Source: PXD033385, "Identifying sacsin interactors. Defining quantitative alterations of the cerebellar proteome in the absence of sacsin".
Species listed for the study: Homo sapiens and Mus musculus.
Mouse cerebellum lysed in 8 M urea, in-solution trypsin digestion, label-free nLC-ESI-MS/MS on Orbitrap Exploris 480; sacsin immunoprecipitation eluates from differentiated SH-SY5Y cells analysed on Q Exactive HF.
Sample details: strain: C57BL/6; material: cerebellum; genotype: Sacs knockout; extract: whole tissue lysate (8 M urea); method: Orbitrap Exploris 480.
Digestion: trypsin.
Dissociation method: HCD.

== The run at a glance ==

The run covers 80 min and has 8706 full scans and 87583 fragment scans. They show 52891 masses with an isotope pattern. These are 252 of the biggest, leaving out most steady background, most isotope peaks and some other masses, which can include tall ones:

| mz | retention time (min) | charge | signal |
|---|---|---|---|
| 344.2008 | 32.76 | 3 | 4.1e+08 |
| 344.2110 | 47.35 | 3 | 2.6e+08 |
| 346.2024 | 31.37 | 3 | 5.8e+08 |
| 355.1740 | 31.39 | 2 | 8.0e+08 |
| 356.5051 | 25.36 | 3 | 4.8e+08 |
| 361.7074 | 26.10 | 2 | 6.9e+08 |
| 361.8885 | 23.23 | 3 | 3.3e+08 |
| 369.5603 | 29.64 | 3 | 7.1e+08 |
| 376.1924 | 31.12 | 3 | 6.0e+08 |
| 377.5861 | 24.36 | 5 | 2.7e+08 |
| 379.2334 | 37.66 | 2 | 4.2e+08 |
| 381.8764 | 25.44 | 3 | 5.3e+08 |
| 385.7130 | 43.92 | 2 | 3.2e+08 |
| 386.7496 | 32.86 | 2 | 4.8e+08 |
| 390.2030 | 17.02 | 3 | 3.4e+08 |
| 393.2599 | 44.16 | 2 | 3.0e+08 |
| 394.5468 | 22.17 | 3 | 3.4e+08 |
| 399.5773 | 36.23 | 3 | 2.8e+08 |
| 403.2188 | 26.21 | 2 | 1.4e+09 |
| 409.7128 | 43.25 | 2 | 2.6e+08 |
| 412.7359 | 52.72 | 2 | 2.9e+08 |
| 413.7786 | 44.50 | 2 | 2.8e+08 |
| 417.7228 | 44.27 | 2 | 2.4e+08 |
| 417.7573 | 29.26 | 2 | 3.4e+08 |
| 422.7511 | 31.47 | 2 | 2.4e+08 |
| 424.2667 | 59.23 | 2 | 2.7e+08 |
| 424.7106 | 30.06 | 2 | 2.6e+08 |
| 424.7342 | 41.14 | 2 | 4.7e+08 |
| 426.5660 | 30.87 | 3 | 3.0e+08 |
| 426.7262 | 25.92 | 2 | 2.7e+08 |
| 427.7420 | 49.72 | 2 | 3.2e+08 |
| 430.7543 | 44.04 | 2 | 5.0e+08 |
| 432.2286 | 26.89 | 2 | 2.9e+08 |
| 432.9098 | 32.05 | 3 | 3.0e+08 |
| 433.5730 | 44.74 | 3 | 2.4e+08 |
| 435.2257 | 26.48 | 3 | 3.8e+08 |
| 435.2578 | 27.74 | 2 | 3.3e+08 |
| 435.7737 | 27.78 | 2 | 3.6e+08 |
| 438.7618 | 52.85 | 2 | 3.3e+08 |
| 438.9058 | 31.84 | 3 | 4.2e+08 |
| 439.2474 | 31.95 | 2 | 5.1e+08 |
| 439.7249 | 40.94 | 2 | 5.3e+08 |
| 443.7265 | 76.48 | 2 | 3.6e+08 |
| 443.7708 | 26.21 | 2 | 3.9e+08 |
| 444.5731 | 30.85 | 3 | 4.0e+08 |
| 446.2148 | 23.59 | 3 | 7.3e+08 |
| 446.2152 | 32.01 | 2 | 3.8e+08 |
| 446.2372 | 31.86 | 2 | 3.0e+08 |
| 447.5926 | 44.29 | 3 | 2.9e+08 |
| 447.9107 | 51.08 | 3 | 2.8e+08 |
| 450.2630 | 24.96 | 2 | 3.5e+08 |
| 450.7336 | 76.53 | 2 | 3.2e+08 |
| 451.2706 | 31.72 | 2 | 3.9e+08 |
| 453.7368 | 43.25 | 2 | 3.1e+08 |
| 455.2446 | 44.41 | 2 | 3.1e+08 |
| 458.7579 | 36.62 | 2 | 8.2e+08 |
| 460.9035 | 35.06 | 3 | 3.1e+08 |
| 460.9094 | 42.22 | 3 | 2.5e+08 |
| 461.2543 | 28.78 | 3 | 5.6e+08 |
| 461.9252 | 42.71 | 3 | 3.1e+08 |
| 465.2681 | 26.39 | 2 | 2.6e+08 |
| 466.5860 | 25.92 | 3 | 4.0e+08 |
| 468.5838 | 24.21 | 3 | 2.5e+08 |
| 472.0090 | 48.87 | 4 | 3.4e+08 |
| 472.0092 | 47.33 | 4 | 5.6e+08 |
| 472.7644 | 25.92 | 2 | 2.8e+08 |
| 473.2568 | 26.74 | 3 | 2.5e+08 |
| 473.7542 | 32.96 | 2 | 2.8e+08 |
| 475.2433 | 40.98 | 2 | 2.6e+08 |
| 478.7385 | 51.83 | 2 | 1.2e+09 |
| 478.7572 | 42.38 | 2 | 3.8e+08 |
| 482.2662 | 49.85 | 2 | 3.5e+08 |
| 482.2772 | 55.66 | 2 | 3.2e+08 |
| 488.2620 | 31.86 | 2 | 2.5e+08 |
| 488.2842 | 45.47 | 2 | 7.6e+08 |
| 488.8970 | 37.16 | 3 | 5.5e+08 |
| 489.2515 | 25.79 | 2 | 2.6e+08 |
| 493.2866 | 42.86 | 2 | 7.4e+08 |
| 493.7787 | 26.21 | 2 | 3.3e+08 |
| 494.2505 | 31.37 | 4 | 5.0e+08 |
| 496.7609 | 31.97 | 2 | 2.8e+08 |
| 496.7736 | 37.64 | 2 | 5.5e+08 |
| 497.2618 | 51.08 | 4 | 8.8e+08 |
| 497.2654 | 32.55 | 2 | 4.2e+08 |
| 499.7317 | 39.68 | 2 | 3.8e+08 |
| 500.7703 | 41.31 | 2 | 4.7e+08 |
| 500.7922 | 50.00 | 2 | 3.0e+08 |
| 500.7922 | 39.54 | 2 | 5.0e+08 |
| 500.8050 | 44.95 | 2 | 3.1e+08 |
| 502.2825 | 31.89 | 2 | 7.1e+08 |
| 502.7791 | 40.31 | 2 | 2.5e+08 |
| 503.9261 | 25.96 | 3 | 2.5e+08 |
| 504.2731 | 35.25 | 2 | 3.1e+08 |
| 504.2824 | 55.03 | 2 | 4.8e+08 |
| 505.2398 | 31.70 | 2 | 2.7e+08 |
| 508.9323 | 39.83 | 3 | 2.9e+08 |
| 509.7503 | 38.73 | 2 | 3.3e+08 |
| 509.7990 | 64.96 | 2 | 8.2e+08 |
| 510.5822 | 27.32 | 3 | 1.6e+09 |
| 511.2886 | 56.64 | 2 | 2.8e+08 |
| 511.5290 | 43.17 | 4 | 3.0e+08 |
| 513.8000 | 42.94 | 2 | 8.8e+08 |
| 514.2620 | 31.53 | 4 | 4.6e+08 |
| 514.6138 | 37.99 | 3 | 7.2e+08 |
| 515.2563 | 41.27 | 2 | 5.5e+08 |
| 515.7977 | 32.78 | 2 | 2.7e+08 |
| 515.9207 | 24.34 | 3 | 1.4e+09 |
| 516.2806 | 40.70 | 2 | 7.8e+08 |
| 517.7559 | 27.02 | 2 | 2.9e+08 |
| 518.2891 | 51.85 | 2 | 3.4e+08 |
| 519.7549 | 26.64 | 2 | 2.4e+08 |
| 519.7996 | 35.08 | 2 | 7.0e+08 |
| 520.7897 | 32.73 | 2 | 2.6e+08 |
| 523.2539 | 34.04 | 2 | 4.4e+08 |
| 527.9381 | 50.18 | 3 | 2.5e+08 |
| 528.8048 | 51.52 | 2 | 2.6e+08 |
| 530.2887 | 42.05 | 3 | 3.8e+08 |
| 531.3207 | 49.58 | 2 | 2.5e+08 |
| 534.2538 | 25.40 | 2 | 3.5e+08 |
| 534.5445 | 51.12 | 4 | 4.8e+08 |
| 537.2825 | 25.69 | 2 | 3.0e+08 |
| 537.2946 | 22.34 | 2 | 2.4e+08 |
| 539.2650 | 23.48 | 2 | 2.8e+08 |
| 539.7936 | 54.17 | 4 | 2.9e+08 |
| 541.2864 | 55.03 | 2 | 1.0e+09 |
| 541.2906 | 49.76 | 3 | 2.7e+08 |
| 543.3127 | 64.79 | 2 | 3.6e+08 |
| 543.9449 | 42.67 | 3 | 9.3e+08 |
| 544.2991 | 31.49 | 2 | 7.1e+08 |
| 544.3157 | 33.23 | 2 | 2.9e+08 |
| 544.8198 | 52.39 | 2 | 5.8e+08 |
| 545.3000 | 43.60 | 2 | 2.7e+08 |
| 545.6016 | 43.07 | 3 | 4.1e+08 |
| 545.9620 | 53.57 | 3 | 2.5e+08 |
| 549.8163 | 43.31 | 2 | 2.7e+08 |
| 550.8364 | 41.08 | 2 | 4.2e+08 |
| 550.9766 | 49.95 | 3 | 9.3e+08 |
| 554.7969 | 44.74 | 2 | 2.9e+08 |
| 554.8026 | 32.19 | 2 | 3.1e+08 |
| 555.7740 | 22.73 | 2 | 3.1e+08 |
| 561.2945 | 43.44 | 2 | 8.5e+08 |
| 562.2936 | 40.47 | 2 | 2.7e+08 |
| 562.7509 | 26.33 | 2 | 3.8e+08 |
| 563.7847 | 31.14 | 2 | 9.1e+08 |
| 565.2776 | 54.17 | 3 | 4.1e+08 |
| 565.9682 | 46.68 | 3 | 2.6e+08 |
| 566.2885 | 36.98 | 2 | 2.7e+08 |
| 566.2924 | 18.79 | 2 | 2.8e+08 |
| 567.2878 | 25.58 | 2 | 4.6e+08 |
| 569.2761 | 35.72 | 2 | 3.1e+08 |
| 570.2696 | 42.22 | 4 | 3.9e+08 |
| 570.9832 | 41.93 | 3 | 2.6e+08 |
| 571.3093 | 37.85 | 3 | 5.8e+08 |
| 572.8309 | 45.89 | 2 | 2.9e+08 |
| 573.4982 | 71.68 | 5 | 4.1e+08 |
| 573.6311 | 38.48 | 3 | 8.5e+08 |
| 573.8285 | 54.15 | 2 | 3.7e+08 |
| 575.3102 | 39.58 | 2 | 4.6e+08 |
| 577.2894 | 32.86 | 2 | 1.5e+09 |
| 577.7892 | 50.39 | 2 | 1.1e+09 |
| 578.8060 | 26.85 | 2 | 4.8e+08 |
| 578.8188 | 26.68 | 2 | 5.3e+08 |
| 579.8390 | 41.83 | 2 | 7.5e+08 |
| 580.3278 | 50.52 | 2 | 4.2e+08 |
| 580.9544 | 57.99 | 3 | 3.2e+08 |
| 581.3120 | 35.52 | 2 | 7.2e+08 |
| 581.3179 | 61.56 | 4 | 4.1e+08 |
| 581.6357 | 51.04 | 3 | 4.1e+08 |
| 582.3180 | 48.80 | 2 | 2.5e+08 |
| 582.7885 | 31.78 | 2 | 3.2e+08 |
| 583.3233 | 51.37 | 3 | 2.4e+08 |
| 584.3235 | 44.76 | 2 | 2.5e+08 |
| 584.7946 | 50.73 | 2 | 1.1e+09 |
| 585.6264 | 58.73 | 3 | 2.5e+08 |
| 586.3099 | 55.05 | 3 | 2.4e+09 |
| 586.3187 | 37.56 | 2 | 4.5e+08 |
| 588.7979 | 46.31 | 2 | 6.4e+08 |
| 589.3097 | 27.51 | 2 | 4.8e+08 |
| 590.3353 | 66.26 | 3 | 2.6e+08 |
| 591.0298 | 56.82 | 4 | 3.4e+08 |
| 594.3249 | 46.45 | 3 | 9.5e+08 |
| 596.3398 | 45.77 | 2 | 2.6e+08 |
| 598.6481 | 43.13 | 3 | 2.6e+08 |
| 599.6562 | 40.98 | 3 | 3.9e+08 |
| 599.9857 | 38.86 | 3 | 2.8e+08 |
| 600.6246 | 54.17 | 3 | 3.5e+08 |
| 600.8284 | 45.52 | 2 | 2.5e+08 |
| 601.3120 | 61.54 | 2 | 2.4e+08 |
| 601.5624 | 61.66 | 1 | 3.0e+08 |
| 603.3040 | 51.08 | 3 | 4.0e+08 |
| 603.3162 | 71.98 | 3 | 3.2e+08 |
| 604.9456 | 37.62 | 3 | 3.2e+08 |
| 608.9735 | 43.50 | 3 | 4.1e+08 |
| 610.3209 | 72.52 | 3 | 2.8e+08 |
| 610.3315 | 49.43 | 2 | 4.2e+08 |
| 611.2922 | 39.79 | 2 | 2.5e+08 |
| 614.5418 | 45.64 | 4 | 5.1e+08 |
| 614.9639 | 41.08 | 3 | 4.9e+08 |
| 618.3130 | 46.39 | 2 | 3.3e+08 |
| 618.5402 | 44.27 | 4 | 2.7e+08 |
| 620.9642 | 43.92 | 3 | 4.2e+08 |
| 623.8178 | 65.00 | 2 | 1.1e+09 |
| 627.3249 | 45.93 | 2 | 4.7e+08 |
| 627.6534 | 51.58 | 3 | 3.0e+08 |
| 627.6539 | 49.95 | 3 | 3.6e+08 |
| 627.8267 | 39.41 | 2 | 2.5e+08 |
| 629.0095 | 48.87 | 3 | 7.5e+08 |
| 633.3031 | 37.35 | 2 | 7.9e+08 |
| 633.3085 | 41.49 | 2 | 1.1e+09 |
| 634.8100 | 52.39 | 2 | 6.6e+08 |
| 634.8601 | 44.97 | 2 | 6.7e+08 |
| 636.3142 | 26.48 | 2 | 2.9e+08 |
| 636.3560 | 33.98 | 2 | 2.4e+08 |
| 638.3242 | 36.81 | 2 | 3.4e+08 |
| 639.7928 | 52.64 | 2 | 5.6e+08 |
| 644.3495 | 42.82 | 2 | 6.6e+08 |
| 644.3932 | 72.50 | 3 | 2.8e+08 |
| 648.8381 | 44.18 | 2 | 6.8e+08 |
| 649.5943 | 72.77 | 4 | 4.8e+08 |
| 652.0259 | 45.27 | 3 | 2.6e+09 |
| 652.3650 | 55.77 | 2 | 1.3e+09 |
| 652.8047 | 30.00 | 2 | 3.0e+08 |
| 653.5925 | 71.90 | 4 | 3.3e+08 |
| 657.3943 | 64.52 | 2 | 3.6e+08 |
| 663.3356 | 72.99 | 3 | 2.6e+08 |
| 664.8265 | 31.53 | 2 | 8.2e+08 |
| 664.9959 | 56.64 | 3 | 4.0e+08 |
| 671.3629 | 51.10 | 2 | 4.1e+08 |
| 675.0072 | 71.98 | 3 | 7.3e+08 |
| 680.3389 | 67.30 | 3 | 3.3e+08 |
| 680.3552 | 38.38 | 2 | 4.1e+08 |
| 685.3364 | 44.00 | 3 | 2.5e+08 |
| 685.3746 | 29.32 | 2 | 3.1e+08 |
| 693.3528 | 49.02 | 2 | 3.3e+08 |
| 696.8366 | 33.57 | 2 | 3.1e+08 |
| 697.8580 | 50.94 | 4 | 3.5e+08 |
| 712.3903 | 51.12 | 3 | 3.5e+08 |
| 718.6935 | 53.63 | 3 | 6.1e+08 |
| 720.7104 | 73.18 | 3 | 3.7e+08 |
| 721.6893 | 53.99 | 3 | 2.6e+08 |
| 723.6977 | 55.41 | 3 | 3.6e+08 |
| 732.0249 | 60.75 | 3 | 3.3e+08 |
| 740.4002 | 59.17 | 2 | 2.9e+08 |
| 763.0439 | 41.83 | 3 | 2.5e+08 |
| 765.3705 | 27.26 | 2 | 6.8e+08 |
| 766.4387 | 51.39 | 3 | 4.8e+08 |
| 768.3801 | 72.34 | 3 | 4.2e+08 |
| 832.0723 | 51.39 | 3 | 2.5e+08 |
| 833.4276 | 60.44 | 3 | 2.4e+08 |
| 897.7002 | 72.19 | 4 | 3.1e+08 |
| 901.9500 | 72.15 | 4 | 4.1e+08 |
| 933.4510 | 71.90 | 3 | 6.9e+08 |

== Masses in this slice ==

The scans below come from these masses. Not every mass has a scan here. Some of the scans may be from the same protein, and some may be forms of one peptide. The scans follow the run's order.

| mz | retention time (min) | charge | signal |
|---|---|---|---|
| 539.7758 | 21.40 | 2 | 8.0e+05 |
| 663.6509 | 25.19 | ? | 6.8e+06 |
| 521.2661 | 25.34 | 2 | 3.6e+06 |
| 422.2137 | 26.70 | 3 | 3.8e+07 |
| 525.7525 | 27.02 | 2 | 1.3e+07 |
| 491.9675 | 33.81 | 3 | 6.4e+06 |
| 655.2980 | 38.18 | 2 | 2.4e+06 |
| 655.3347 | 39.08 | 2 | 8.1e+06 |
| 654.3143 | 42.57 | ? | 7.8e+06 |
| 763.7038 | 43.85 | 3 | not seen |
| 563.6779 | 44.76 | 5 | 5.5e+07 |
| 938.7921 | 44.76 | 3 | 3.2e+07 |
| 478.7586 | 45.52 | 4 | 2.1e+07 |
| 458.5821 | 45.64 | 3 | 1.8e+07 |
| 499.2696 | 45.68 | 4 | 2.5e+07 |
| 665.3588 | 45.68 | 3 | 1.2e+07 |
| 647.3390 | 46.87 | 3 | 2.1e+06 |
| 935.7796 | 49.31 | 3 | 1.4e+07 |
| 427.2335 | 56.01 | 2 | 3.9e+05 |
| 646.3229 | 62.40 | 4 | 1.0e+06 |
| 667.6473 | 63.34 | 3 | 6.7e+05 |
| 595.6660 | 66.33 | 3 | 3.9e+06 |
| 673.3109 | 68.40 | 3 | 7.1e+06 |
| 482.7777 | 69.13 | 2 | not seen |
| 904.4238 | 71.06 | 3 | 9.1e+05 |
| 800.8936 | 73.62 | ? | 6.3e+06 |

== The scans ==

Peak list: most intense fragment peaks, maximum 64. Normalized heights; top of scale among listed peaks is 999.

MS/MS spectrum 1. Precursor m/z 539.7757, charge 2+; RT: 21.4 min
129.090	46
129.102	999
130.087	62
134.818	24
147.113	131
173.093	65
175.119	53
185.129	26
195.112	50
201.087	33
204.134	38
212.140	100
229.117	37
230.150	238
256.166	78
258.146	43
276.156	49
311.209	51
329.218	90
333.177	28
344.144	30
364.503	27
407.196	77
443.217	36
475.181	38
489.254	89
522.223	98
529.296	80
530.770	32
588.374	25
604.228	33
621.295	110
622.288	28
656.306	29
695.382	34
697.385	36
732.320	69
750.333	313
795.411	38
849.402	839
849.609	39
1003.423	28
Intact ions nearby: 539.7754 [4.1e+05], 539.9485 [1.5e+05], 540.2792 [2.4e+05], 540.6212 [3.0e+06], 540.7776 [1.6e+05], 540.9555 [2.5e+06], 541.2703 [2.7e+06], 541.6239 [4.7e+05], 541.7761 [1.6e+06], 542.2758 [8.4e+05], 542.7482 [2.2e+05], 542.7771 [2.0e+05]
Peak labels: 147.113 is y1; 276.156 is y2; 407.196 is y3; 522.223 is y4; 621.295 is y5; 750.333 is y6; 849.402 is y7; 489.254 is y8++; 230.150 is b2; 329.218 is b3; 129.102 is y1-H2O; 130.087 is y1-NH3; 258.146 is y2-H2O; 732.320 is y6-H2O; 212.140 is b2-H2O; 311.209 is b3-H2O; 530.770 is precursor-H2O++; 229.117 is internal VE; 344.144 is internal EVD; 443.217 is internal VEVD
Peptide: TKVEVDMEK - very strong, 99%
Protein: Vesicle-fusing ATPase (Nsf, P46460)

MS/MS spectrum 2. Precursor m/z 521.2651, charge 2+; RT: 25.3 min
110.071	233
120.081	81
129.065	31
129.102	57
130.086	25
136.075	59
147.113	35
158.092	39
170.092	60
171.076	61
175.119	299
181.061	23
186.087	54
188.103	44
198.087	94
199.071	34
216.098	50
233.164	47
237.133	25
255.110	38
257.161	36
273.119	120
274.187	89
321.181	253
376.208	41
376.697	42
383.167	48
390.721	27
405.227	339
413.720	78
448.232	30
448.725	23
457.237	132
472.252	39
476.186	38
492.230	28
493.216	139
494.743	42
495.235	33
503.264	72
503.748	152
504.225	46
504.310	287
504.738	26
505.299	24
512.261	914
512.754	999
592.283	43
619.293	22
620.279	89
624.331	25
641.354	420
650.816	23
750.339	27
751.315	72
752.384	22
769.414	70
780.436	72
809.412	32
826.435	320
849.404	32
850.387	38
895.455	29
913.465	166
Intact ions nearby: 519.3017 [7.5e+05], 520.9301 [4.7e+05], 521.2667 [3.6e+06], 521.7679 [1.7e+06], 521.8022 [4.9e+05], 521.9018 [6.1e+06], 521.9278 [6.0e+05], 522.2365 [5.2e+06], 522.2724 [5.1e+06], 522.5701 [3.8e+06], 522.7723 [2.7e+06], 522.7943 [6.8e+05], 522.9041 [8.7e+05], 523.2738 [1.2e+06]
Peak labels: 175.119 is y1; 274.187 is y2; 405.227 is y3; 641.354 is y5; 321.181 is y5++; 769.414 is y6; 826.435 is y7; 413.720 is y7++; 913.465 is y8; 457.237 is y8++; 216.098 is b2; 273.119 is b3; 158.092 is y1-NH3; 257.161 is y2-NH3; 624.331 is y5-NH3; 752.384 is y6-NH3; 376.697 is y6-NH3++; 809.412 is y7-NH3; 895.455 is y8-H2O; 448.232 is y8-H2O++; 448.725 is y8-NH3++; 198.087 is b2-H2O; 199.071 is b2-NH3; 255.110 is b3-H2O; 383.167 is b4-H2O; 619.293 is b6-H2O; 620.279 is b6-NH3; 750.339 is b7-H2O; 751.315 is b7-NH3; 849.404 is b8-H2O; 850.387 is b8-NH3; 188.103 is a2; 512.261 is precursor-H2O++; 512.754 is precursor-NH3++; 186.087 is internal GQ; 237.133 is internal HV; 110.071 is immonium H
Peptide: QSGQHVMVR - very strong, 99%
Protein: Vesicle-fusing ATPase (Nsf, P46460)

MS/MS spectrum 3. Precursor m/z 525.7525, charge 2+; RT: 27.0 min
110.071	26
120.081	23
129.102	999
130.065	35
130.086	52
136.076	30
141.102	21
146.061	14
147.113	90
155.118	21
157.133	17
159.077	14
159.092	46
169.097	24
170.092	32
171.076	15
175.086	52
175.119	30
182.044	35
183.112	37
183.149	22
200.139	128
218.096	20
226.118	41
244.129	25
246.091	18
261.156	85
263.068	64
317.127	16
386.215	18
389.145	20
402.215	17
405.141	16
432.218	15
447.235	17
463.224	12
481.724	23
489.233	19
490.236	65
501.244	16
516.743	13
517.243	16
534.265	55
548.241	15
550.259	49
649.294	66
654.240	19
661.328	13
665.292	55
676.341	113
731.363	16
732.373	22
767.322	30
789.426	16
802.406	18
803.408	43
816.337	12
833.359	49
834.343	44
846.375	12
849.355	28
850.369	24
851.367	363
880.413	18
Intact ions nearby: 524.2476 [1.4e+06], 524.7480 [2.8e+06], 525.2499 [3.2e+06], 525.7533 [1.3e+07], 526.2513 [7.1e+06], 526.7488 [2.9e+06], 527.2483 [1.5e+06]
Peak labels: 147.113 is y1; 261.156 is y2; 447.235 is y3; 534.265 is y4; 649.294 is y5; 851.367 is y6; 490.236 is y7++; 200.139 is b2; 402.215 is b3; 517.243 is b4; 129.102 is y1-H2O; 130.086 is y1-NH3; 244.129 is y2-NH3; 833.359 is y6-H2O; 834.343 is y6-NH3; 481.724 is y7-NH3++; 183.112 is b2-NH3; 516.743 is precursor-H2O++; 389.145 is internal DSW; 405.141 is internal W(ox)DS; 159.092 is immonium W
Peptide: AKW(ox)DSWNK - moderate, 65%; else AKWDSW(ox)NK - very weak, 10%
Positional isomers that this scan does not fully resolve.
Protein: Acyl-CoA-binding protein (Dbi, P31786), if the peptide is right

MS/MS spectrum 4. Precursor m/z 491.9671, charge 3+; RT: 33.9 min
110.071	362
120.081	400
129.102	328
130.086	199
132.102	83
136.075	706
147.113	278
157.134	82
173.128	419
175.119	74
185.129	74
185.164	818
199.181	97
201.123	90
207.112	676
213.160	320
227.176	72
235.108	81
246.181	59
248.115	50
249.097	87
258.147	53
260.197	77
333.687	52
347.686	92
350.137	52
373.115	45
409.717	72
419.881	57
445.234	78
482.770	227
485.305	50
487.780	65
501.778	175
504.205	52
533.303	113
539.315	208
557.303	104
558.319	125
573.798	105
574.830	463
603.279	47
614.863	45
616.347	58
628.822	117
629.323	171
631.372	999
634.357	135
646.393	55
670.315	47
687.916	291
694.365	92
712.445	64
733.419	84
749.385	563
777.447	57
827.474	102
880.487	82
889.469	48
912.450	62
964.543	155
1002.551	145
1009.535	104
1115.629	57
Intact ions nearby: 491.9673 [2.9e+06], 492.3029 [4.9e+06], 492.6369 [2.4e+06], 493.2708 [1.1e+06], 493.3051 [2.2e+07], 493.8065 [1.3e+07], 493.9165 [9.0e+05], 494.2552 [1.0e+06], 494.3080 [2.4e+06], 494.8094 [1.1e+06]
Peak labels: 147.113 is y1; 260.197 is y2; 485.305 is y4; 712.445 is y6; 827.474 is y7; 482.770 is y8++; 539.315 is y9++; 574.830 is y10++; 631.372 is y11++; 687.916 is y12++; 213.160 is b2; 129.102 is y1-H2O; 130.086 is y1-NH3; 185.164 is a2; 157.134 is internal LA-CO; 185.129 is internal LA; 199.181 is internal LL-CO; 227.176 is internal LL; 110.071 is immonium H
Peptide: VLLALHDRAPQLK - very strong, 99%
Protein: Set1/Ash2 histone methyltransferase complex subunit ASH2 (Ash2l, Q91X20)

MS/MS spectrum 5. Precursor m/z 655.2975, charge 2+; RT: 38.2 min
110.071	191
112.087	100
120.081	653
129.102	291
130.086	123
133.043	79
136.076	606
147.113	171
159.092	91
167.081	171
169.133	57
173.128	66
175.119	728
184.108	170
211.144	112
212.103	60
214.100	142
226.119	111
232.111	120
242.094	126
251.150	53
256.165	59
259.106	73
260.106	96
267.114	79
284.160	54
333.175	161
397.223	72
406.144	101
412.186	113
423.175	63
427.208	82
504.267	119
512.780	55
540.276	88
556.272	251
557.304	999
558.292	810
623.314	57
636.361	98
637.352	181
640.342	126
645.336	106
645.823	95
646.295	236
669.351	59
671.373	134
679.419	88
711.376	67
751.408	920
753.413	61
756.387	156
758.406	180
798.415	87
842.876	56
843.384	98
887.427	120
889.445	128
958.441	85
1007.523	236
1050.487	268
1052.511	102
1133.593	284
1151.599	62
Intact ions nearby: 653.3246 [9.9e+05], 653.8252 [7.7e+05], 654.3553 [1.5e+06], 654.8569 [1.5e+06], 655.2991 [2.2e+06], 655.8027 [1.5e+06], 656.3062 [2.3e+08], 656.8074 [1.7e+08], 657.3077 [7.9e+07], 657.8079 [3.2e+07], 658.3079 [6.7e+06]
Peak labels: 147.113 is y1; 333.175 is y3; 558.292 is y5; 671.373 is y6; 887.427 is y8; 1050.487 is y9; 260.106 is b2; 423.175 is b3; 129.102 is y1-H2O; 130.086 is y1-NH3; 540.276 is y5-H2O; 242.094 is b2-H2O; 406.144 is b3-NH3; 232.111 is a2; 646.295 is precursor-H2O++; 136.076 is immonium Y
Peptide: QMYM(ox)S(-h2o)LPQGEK - strong, 90%
Protein: Glutamine synthetase (Glul, P15105)

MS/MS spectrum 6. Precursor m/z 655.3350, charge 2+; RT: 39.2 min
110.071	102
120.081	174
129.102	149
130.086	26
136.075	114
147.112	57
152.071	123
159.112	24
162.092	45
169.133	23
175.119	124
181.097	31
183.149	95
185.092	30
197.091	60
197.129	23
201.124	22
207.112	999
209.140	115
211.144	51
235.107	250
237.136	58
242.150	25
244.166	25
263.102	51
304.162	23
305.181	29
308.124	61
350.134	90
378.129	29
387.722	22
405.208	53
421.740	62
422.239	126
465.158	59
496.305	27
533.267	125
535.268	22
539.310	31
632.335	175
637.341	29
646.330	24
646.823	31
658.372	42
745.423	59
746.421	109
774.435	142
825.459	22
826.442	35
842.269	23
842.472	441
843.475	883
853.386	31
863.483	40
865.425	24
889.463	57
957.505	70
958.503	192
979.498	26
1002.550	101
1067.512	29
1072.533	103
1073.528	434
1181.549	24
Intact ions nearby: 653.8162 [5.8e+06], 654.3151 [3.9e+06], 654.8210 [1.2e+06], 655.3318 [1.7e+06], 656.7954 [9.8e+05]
Peak labels: 175.119 is y1; 853.386 is y7; 1067.512 is y9; 1181.549 is y10; 646.330 is precursor-H2O++; 646.823 is precursor-NH3++; 120.081 is immonium F
Peptide: KNTIMFDDIGR - strong, 90%
Protein: Ubiquitin-like domain-containing CTD phosphatase 1 (Ublcp1, Q8BGR9)
Likely also present: SFDDPIVQTER, 2+, precursor 653.81. Ions: 235.107 is b2; 304.162 is y2; 350.134 is b3; 405.208 is y3; 465.158 is b4; 533.267 is y4; 632.335 is y5; 745.423 is y6; 842.472 is y7; 957.505 is y8; 1072.533 is y9

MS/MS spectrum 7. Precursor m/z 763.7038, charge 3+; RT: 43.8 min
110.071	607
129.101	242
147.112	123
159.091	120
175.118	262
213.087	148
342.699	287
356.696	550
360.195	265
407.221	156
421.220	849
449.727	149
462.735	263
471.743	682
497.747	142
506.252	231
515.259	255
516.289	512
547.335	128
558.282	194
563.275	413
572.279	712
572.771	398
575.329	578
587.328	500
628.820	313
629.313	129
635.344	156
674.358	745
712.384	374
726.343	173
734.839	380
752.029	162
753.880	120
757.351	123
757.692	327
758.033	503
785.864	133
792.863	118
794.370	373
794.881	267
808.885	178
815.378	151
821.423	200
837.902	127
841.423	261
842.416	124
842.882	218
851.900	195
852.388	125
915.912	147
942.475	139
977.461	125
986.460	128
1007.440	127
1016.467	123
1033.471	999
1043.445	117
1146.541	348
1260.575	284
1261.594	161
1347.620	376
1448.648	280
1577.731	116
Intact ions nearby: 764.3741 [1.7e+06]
Peak labels: 175.118 is y1; 360.195 is y3; 516.289 is y5; 587.328 is y6; 674.358 is y7; 821.423 is y8; 1033.471 is y10; 1146.541 is y11; 1260.575 is y12; 1347.620 is y13; 1448.648 is y14; 1577.731 is y15; 575.329 is b5; 712.384 is b6; 356.696 is b6++; 841.423 is b7; 421.220 is b7++; 942.475 is b8; 471.743 is b8++; 515.259 is b9++; 572.279 is b10++; 628.820 is b11++; 734.839 is b13++; 851.900 is b15++; 915.912 is b17++; 462.735 is b8-H2O++; 506.252 is b9-H2O++; 563.275 is b10-H2O++; 726.343 is b13-NH3++; 842.882 is b15-H2O++; 547.335 is a5; 757.692 is precursor-H2O+++; 758.033 is precursor-NH3+++; 110.071 is immonium H
Peptide: RLTGFHETSNIN(-nh3)DFSAGVANR - moderate, 75%
Protein: Glutamine synthetase (Glul, P15105), if the peptide is right

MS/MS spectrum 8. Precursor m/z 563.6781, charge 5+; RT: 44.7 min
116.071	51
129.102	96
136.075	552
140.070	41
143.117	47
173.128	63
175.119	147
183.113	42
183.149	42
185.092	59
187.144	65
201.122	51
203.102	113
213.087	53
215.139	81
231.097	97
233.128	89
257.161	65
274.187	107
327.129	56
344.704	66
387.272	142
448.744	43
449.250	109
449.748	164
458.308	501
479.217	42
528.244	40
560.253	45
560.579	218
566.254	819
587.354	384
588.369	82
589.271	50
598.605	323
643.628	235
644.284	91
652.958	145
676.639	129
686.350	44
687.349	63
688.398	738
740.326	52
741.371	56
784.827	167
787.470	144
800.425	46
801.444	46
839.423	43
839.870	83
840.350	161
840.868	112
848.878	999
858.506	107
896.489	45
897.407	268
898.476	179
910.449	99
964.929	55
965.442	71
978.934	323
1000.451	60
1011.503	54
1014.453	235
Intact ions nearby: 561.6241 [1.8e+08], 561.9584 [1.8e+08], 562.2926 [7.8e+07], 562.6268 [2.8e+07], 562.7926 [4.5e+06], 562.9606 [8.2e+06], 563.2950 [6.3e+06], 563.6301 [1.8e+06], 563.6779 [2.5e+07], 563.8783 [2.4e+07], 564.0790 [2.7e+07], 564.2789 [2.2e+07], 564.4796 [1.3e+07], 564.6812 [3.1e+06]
Peak labels: 175.119 is y1; 274.187 is y2; 387.272 is y3; 458.308 is y4; 587.354 is y5; 688.398 is y6; 344.704 is y6++; 787.470 is y7; 858.506 is y8; 740.326 is b6; 848.878 is b14++; 566.254 is b14+++; 897.407 is b15++; 598.605 is b15+++; 978.934 is b16++; 652.958 is b16+++; 1014.453 is b17++; 676.639 is b17+++; 257.161 is y2-NH3; 839.870 is b14-H2O++; 173.128 is internal VT-CO; 183.113 is internal VT-H2O; 185.092 is internal PS; 201.122 is internal VT; 203.102 is internal TE-CO; 213.087 is internal DP; 231.097 is internal TE; 136.075 is immonium Y
Peptide: KGYFEDRRPSANC(cam)DPYAVTEAIVR - strong, 90%
Protein: Glutamine synthetase (Glul, P15105)

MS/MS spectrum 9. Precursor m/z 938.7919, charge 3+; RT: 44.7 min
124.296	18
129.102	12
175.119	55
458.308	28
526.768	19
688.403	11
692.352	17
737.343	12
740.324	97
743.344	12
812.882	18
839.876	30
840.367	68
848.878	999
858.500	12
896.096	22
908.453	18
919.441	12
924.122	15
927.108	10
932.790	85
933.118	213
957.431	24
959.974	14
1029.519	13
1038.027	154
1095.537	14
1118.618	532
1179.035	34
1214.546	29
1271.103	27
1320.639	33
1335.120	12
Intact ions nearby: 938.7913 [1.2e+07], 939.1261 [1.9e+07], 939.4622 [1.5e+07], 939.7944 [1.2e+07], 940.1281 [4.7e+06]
Same neutral mass as scan 8, in a different charge state and at about the same time. Shared peaks include that scan's b6, b14++, y1, y4, y6 and y8.
Peak labels: 175.119 is y1; 458.308 is y4; 688.403 is y6; 858.500 is y8; 1118.618 is y10; 959.974 is y17++; 1038.027 is y18++; 1095.537 is y19++; 896.096 is y23+++; 740.324 is b6; 526.768 is b8++; 848.878 is b14++; 1179.035 is b20++; 1214.546 is b21++; 1271.103 is b22++; 1320.639 is b23++; 1029.519 is y18-NH3++; 1335.120 is y23-NH3++; 839.876 is b14-H2O++; 840.367 is b14-NH3++; 932.790 is precursor-H2O+++; 933.118 is precursor-NH3+++
Peptide: KGYFEDRRPSANC(cam)DPYAVTEAIVR - strong, 90%
Protein: Glutamine synthetase (Glul, P15105)

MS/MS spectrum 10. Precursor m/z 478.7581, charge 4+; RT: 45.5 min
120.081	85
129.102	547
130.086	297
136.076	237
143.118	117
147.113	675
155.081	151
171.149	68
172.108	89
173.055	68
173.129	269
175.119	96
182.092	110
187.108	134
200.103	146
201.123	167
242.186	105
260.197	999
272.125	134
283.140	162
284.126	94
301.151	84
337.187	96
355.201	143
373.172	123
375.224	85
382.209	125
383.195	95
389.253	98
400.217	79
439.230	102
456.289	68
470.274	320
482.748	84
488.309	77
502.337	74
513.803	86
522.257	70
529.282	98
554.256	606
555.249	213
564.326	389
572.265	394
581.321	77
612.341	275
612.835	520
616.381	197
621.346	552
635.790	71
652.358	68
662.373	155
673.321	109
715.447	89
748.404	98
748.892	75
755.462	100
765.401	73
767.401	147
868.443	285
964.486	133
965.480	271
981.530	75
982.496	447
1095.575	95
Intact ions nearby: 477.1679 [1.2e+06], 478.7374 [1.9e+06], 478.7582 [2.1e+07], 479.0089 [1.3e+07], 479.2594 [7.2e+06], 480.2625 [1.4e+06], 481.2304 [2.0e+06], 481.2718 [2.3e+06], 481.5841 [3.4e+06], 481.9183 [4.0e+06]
Peak labels: 147.113 is y1; 260.197 is y2; 375.224 is y3; 488.309 is y4; 755.462 is y7; 456.289 is y8++; 513.803 is y9++; 564.326 is y10++; 621.346 is y11++; 200.103 is b2; 301.151 is b3; 400.217 is b4; 572.265 is b6; 129.102 is y1-H2O; 130.086 is y1-NH3; 242.186 is y2-H2O; 612.341 is y11-H2O++; 612.835 is y11-NH3++; 662.373 is y12-NH3++; 748.404 is y14-NH3++; 182.092 is b2-H2O; 283.140 is b3-H2O; 284.126 is b3-NH3; 382.209 is b4-H2O; 383.195 is b4-NH3; 439.230 is b5-H2O; 554.256 is b6-H2O; 555.249 is b6-NH3; 172.108 is a2; 155.081 is internal PG; 173.055 is internal GD; 173.129 is internal TV-CO; 201.123 is internal TV; 272.125 is internal VGD; 373.172 is internal TVGD
Peptide: QATVGDVNTDRPGLLDLK - very strong, 99%
Protein: Acyl-CoA-binding protein (Dbi, P31786)

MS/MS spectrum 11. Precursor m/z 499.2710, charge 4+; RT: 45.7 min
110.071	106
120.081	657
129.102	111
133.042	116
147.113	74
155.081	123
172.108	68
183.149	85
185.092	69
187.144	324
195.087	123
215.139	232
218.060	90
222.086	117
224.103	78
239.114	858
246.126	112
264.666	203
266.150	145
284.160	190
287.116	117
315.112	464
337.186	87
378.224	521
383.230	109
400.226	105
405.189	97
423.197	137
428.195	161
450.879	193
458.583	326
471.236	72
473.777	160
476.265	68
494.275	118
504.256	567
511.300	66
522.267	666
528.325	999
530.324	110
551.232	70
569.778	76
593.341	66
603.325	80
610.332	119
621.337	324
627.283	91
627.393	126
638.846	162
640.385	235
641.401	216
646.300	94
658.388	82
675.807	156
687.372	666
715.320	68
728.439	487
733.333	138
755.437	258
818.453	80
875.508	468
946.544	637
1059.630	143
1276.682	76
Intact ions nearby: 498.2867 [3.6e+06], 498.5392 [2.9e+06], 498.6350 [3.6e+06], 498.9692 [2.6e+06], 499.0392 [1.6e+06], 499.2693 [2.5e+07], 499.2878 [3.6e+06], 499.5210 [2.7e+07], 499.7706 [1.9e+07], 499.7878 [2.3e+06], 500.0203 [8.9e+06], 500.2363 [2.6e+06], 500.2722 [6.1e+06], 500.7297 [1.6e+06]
Peak labels: 147.113 is y1; 528.325 is y4; 264.666 is y4++; 728.439 is y6; 875.508 is y7; 946.544 is y8; 473.777 is y8++; 1059.630 is y9; 530.324 is y9++; 610.332 is y10++; 1276.682 is y11; 638.846 is y11++; 687.372 is y12++; 458.583 is y12+++; 239.114 is b2; 423.197 is b4; 522.267 is b5; 621.337 is b6; 129.102 is y1-H2O; 511.300 is y4-NH3; 405.189 is b4-H2O; 504.256 is b5-H2O; 603.325 is b6-H2O; 494.275 is a5; 593.341 is a6; 155.081 is internal PG; 185.092 is internal PS; 218.060 is internal GC(cam); 266.150 is internal PSV-H2O; 284.160 is internal PSV; 315.112 is internal PGC(cam); 383.230 is internal PSVV; 428.195 is internal PGC(cam)I; 646.300 is internal PGC(cam)IAF; 110.071 is immonium H; 120.081 is immonium F; 133.042 is immonium C(cam)
Peptide: THPSVVPGC(cam)IAFSLPQRK - very strong, 99%
Protein: Vesicle-fusing ATPase (Nsf, P46460)

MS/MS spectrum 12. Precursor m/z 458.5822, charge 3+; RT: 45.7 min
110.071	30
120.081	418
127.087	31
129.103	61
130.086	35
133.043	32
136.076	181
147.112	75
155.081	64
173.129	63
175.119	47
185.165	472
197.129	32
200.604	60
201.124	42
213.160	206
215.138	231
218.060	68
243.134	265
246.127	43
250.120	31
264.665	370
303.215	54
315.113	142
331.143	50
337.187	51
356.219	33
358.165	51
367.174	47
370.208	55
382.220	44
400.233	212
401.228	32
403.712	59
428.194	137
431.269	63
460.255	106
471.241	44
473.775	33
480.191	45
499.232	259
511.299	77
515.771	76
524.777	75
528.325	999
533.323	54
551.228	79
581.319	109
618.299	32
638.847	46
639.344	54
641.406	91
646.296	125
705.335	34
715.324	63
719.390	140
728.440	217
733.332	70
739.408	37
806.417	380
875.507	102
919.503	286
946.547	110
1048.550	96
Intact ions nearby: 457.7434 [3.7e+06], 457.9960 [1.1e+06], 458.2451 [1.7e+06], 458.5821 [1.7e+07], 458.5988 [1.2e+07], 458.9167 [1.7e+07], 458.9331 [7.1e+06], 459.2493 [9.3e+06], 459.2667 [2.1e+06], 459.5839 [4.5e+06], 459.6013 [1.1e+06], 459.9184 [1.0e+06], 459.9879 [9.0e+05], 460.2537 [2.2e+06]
Relative to scan 11, this peptide measures about 620.33 Da lighter. Shared peaks include scan 11's y1, y4, y4++, y6, y7, y8, y8++ and y11++.
Peak labels: 147.112 is y1; 303.215 is y2; 431.269 is y3; 528.325 is y4; 264.665 is y4++; 641.406 is y5; 728.440 is y6; 875.507 is y7; 946.547 is y8; 473.775 is y8++; 638.847 is y11++; 155.081 is b2; 315.113 is b3; 428.194 is b4; 499.232 is b5; 646.296 is b6; 733.332 is b7; 129.103 is y1-H2O; 130.086 is y1-NH3; 511.299 is y4-NH3; 715.324 is b7-H2O; 127.087 is a2; 705.335 is a7; 173.129 is internal SL-CO; 201.124 is internal SL; 218.060 is internal GC(cam); 331.143 is internal GC(cam)I; 382.220 is internal PQR; 120.081 is immonium F; 133.043 is immonium C(cam); 639.344 is y11++ M+1
Peptide: PGC(cam)IAFSLPQRK - very strong, 99%
Protein: Vesicle-fusing ATPase (Nsf, P46460)

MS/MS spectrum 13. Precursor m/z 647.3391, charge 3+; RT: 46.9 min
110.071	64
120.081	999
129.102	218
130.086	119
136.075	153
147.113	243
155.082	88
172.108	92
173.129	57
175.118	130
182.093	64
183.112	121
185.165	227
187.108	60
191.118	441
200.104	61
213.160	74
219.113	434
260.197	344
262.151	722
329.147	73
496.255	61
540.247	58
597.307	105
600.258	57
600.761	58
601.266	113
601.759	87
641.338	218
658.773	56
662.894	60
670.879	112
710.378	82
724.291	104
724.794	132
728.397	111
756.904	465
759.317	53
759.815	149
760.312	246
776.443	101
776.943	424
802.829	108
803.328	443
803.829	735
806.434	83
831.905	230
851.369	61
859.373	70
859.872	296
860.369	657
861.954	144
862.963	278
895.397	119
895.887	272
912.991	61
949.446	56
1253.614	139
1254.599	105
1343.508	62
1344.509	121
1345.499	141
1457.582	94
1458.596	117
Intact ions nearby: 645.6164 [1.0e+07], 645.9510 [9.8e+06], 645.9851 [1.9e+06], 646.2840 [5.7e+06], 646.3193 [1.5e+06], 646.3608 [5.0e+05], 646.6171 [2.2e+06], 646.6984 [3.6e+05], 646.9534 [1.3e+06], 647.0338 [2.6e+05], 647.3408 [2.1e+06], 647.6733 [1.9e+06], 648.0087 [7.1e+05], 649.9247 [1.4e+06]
Peak labels: 147.113 is y1; 260.197 is y2; 670.879 is y12++; 728.397 is y13++; 756.904 is y14++; 806.434 is y15++; 200.104 is b2; 329.147 is b3; 600.258 is b6; 129.102 is y1-H2O; 130.086 is y1-NH3; 861.954 is y16-H2O++; 182.093 is b2-H2O; 831.905 is b16-H2O++; 172.108 is a2; 641.338 is precursor-H2O+++
Peptide: QAT(fo)VGDVNTDRPGLLDLK - weak, 40%
Protein: Acyl-CoA-binding protein (Dbi, P31786), if the peptide is right

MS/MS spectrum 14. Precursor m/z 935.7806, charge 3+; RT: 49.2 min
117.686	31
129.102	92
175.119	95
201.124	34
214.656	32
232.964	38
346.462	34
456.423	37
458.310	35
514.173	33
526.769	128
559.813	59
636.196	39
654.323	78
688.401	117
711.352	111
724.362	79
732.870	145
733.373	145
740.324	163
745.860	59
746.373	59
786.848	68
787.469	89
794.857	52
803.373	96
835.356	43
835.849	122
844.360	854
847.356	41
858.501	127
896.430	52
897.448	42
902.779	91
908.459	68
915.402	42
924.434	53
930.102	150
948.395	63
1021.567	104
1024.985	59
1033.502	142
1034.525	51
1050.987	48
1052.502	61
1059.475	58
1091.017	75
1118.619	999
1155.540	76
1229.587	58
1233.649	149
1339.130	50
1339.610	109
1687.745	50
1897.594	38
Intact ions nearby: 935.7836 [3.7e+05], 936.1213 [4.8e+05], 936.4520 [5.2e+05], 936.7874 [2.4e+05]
Compared with scan 9, the neutral mass is about 9.03 Da lighter. Shared peaks include scan 9's b6, b8++, y1, y4, y6, y8 and y10. Moved by the same mass, divided by the ion's charge: that scan's b14++ to 844.360, y18++ to 1033.502, y19++ to 1091.017.
Peak labels: 175.119 is y1; 458.310 is y4; 688.401 is y6; 787.469 is y7; 858.501 is y8; 1021.567 is y9; 1118.619 is y10; 559.813 is y10++; 1233.649 is y11; 1033.502 is y18++; 1091.017 is y19++; 1155.540 is y20++; 1339.130 is y23++; 740.324 is b6; 896.430 is b7; 526.769 is b8++; 654.323 is b11++; 711.352 is b12++; 786.848 is b13++; 844.360 is b14++; 1059.475 is b18++; 1024.985 is y18-NH3++; 1034.525 is b8-H2O; 835.356 is b14-H2O++; 835.849 is b14-NH3++; 930.102 is precursor-NH3+++; 201.124 is internal VT; 636.196 is internal PSANC(triox)D
Peptide: KGYFEDRRPSANC(triox)DPYAVTEAIVR - strong, 90%
Protein: Glutamine synthetase (Glul, P15105)

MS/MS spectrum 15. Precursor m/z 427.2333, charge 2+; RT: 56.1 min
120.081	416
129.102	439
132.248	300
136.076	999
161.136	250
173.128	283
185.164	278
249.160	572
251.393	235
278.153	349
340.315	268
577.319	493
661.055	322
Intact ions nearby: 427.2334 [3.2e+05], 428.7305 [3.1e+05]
Peak labels: 278.153 is y2; 129.102 is y1-H2O
Peptide: KAKTM(ox)MK - very weak, 25%
Protein: GTP-binding protein 4 (Gtpbp4, Q99ME9), if the peptide is right

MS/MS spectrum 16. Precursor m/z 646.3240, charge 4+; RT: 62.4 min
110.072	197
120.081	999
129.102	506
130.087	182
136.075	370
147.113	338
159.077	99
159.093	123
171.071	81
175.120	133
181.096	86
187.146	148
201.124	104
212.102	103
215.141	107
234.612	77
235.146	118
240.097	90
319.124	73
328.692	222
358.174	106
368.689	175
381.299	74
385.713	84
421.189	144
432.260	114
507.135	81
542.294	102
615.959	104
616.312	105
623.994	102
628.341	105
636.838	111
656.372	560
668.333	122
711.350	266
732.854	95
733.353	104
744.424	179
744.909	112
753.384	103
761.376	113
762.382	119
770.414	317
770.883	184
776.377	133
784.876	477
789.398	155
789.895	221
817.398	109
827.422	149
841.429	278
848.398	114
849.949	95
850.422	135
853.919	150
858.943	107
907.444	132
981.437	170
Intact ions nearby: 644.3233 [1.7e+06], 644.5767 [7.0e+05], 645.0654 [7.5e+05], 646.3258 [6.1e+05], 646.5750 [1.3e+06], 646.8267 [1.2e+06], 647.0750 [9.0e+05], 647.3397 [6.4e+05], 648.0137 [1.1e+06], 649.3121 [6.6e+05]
Peak labels: 147.113 is y1; 656.372 is y6; 328.692 is y6++; 770.414 is y7; 385.713 is y7++; 858.943 is y15++; 981.437 is b8; 711.350 is b12++; 784.876 is b13++; 841.429 is b14++; 129.102 is y1-H2O; 130.087 is y1-NH3; 542.294 is y5-NH3; 753.384 is y7-NH3; 849.949 is y15-H2O++; 850.422 is y15-NH3++; 907.444 is y16-H2O++; 848.398 is b7-H2O; 776.377 is b13-NH3++; 187.146 is internal TI-CO; 212.102 is internal NP; 215.141 is internal TI; 120.081 is immonium F
Peptide: KNTIM(ox)FDDIGRNFLMNPQNGLK - strong, 90%
Protein: Ubiquitin-like domain-containing CTD phosphatase 1 (Ublcp1, Q8BGR9)

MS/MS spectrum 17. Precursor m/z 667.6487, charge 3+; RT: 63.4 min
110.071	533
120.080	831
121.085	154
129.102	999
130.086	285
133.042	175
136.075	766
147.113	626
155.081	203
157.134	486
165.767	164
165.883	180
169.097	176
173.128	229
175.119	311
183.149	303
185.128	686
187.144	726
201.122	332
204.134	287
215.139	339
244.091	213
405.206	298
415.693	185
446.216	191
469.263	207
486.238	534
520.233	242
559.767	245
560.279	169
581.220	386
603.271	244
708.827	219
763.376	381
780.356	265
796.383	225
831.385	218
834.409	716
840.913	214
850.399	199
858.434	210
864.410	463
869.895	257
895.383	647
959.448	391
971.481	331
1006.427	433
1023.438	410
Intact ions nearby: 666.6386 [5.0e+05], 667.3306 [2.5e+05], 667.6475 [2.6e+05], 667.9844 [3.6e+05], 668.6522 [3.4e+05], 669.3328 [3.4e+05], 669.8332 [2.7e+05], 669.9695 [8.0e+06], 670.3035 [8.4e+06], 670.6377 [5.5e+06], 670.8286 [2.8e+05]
Peak labels: 147.113 is y1; 405.206 is y4; 520.233 is y5; 780.356 is y7; 895.383 is y8; 1023.438 is y9; 185.128 is b2; 864.410 is b8; 129.102 is y1-H2O; 130.086 is y1-NH3; 603.271 is y6-CH4SO; 831.385 is y8-CH4SO; 959.448 is y9-CH4SO; 559.767 is y10-H2O++; 157.134 is a2; 136.075 is immonium Y
Peptide: LAVTSYNDIQDLM(ox)DSGNK with an M+1 precursor - strong, 90%
Protein: Kinesin-like protein KIF1A (Kif1a, P33173)

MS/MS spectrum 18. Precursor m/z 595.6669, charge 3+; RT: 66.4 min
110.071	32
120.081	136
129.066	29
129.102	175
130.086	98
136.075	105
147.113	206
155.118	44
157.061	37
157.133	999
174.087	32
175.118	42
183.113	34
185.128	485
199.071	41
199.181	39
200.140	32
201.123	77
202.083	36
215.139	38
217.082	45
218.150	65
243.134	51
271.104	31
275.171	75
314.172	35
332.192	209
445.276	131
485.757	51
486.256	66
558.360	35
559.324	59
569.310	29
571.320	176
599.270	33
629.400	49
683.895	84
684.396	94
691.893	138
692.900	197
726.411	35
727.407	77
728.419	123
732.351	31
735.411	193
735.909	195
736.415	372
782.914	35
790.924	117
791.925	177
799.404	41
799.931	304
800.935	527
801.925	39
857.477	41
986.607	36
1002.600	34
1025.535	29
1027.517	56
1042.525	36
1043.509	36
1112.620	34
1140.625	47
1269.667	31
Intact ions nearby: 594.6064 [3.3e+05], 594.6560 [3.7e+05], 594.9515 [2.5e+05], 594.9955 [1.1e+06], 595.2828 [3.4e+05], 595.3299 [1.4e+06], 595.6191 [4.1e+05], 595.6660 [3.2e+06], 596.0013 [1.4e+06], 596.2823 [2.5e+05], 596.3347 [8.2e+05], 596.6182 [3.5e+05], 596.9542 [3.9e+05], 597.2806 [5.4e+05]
Peak labels: 147.113 is y1; 275.171 is y2; 800.935 is y14++; 857.477 is y15++; 185.128 is b2; 332.192 is b3; 727.407 is b13++; 129.102 is y1-H2O; 130.086 is y1-NH3; 157.133 is a2; 183.113 is internal VT-H2O; 201.123 is internal VT; 120.081 is immonium F; 136.075 is immonium Y
Peptide: ALFYKGVTSYLLPGQK - very weak, 35%
Protein: Constitutive coactivator of peroxisome proliferator-activated receptor gamma (Fam120b, Q6RI63), if the peptide is right

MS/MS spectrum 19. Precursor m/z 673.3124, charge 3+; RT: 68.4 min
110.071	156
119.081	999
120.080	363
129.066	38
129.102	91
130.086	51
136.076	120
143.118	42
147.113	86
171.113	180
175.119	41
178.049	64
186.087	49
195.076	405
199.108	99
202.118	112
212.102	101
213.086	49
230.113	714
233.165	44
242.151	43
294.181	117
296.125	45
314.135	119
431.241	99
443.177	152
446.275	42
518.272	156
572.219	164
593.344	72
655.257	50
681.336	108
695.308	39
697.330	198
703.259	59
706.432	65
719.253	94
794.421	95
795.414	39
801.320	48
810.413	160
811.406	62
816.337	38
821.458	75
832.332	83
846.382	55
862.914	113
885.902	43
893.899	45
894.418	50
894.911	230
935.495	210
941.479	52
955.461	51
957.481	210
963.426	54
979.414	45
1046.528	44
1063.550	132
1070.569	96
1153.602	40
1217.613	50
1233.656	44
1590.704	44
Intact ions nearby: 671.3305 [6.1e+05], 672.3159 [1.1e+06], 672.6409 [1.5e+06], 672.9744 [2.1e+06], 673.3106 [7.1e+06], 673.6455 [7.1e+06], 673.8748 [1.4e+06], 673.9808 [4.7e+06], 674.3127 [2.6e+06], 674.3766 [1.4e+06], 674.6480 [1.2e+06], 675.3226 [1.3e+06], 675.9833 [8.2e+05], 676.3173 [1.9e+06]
Peak labels: none
Peptide: none found

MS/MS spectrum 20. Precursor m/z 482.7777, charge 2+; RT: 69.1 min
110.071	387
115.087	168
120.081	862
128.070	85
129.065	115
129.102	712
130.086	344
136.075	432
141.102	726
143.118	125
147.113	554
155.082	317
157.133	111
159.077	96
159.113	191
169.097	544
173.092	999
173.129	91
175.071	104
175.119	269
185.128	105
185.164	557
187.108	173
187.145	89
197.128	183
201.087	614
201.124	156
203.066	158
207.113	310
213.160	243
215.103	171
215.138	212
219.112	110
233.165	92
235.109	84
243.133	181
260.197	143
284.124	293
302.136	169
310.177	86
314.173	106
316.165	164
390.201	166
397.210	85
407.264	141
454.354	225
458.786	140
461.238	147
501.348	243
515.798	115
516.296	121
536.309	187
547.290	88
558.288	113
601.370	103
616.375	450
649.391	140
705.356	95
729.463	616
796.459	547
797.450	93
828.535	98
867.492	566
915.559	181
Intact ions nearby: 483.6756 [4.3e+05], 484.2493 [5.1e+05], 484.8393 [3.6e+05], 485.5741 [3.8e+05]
Peak labels: 147.113 is y1; 260.197 is y2; 407.264 is y3; 536.309 is y4; 649.391 is y5; 796.459 is y6; 867.492 is y7; 169.097 is b2; 316.165 is b3; 558.288 is b5; 705.356 is b6; 129.102 is y1-H2O; 130.086 is y1-NH3; 141.102 is a2; 390.201 is internal FLE; 461.238 is internal AFLE; 120.081 is immonium F
Peptide: PAFLEFLK - very strong, 99%
Protein: Rho guanine nucleotide exchange factor 10 (Arhgef10, Q8C033) (or a close relative)

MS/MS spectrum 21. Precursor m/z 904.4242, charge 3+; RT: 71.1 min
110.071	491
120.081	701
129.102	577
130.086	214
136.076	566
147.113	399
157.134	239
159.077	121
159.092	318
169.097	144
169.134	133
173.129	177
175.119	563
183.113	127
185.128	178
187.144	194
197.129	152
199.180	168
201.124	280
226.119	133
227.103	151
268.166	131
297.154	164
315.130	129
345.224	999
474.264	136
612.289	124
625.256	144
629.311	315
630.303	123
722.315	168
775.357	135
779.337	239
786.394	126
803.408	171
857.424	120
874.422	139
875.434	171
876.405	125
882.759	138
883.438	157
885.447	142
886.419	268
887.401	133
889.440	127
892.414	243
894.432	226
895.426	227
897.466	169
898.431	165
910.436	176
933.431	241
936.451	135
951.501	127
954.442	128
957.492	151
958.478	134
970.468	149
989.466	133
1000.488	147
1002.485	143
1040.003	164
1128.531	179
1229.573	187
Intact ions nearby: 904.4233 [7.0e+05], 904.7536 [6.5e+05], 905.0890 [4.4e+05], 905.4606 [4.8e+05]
Peak labels: 175.119 is y1; 345.224 is y3; 474.264 is y4; 625.256 is y5; 722.315 is y6; 779.337 is y7; 892.414 is y8; 786.394 is b8; 933.431 is b9; 1229.573 is b12; 197.129 is b2-H2O; 187.144 is a2; 268.166 is internal IGP; 297.154 is internal PAQ; 315.130 is internal NAE; 120.081 is immonium F; 159.092 is immonium W
Peptide: ITGTNAEVM(ox)PAQWEFQIGPC(triox)EGIR - weak, 40%
Protein: Glutamine synthetase (Glul, P15105), if the peptide is right

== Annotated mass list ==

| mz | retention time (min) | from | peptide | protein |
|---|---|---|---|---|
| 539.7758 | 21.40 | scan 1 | TKVEVDMEK | Nsf |
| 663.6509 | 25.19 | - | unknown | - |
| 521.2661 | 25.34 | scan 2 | QSGQHVMVR | Nsf |
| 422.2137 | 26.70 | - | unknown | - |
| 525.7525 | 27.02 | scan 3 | AKW(ox)DSWNK (uncertain) | Dbi, if the peptide is right |
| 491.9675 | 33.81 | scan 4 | VLLALHDRAPQLK | Ash2l |
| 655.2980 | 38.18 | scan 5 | QMYM(ox)S(-h2o)LPQGEK | Glul |
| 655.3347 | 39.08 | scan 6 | KNTIMFDDIGR | Ublcp1 |
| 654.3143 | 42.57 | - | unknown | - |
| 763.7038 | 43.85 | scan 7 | RLTGFHETSNIN(-nh3)DFSAGVANR (uncertain) | Glul, if the peptide is right |
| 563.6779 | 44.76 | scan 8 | KGYFEDRRPSANC(cam)DPYAVTEAIVR | Glul |
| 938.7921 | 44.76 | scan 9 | KGYFEDRRPSANC(cam)DPYAVTEAIVR | Glul |
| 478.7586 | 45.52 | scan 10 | QATVGDVNTDRPGLLDLK | Dbi |
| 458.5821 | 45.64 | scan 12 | PGC(cam)IAFSLPQRK | Nsf |
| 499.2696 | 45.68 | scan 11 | THPSVVPGC(cam)IAFSLPQRK | Nsf |
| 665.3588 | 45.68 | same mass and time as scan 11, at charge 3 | THPSVVPGC(cam)IAFSLPQRK | Nsf |
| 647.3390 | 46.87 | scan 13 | QAT(fo)VGDVNTDRPGLLDLK (only a guess) | Dbi, if the peptide is right |
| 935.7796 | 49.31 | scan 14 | KGYFEDRRPSANC(triox)DPYAVTEAIVR | Glul |
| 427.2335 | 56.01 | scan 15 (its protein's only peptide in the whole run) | KAKTM(ox)MK (only a guess) | Gtpbp4, if the peptide is right (rests on one peptide) |
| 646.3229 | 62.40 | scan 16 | KNTIM(ox)FDDIGRNFLMNPQNGLK | Ublcp1 |
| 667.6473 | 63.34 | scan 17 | LAVTSYNDIQDLM(ox)DSGNK with an M+1 precursor | Kif1a |
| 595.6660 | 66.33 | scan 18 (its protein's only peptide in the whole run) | ALFYKGVTSYLLPGQK (only a guess) | Fam120b, if the peptide is right (rests on one peptide) |
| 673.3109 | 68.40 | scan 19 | unknown | - |
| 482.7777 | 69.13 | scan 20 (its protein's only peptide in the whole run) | PAFLEFLK | Arhgef10 (or a close relative) (rests on one peptide) |
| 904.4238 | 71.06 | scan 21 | ITGTNAEVM(ox)PAQWEFQIGPC(triox)EGIR (only a guess) | Glul, if the peptide is right |
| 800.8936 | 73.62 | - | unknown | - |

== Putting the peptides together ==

- Scans 1, 2, 11 and 12: 4 peptides of Vesicle-fusing ATPase (Nsf, P46460). These scans cover residues 30-38, 51-68 and 461-469 of its 744 residues.
- Scans 5, 8, 9 and 14: 2 peptides of Glutamine synthetase (Glul, P15105). These scans cover residues 15-25 and 334-357 of its 373 residues. Scans 7 and 21 may belong here too.
- Scans 6 and 16: 2 peptides of Ubiquitin-like domain-containing CTD phosphatase 1 (Ublcp1, Q8BGR9). These scans cover residues 246-267 of its 318 residues.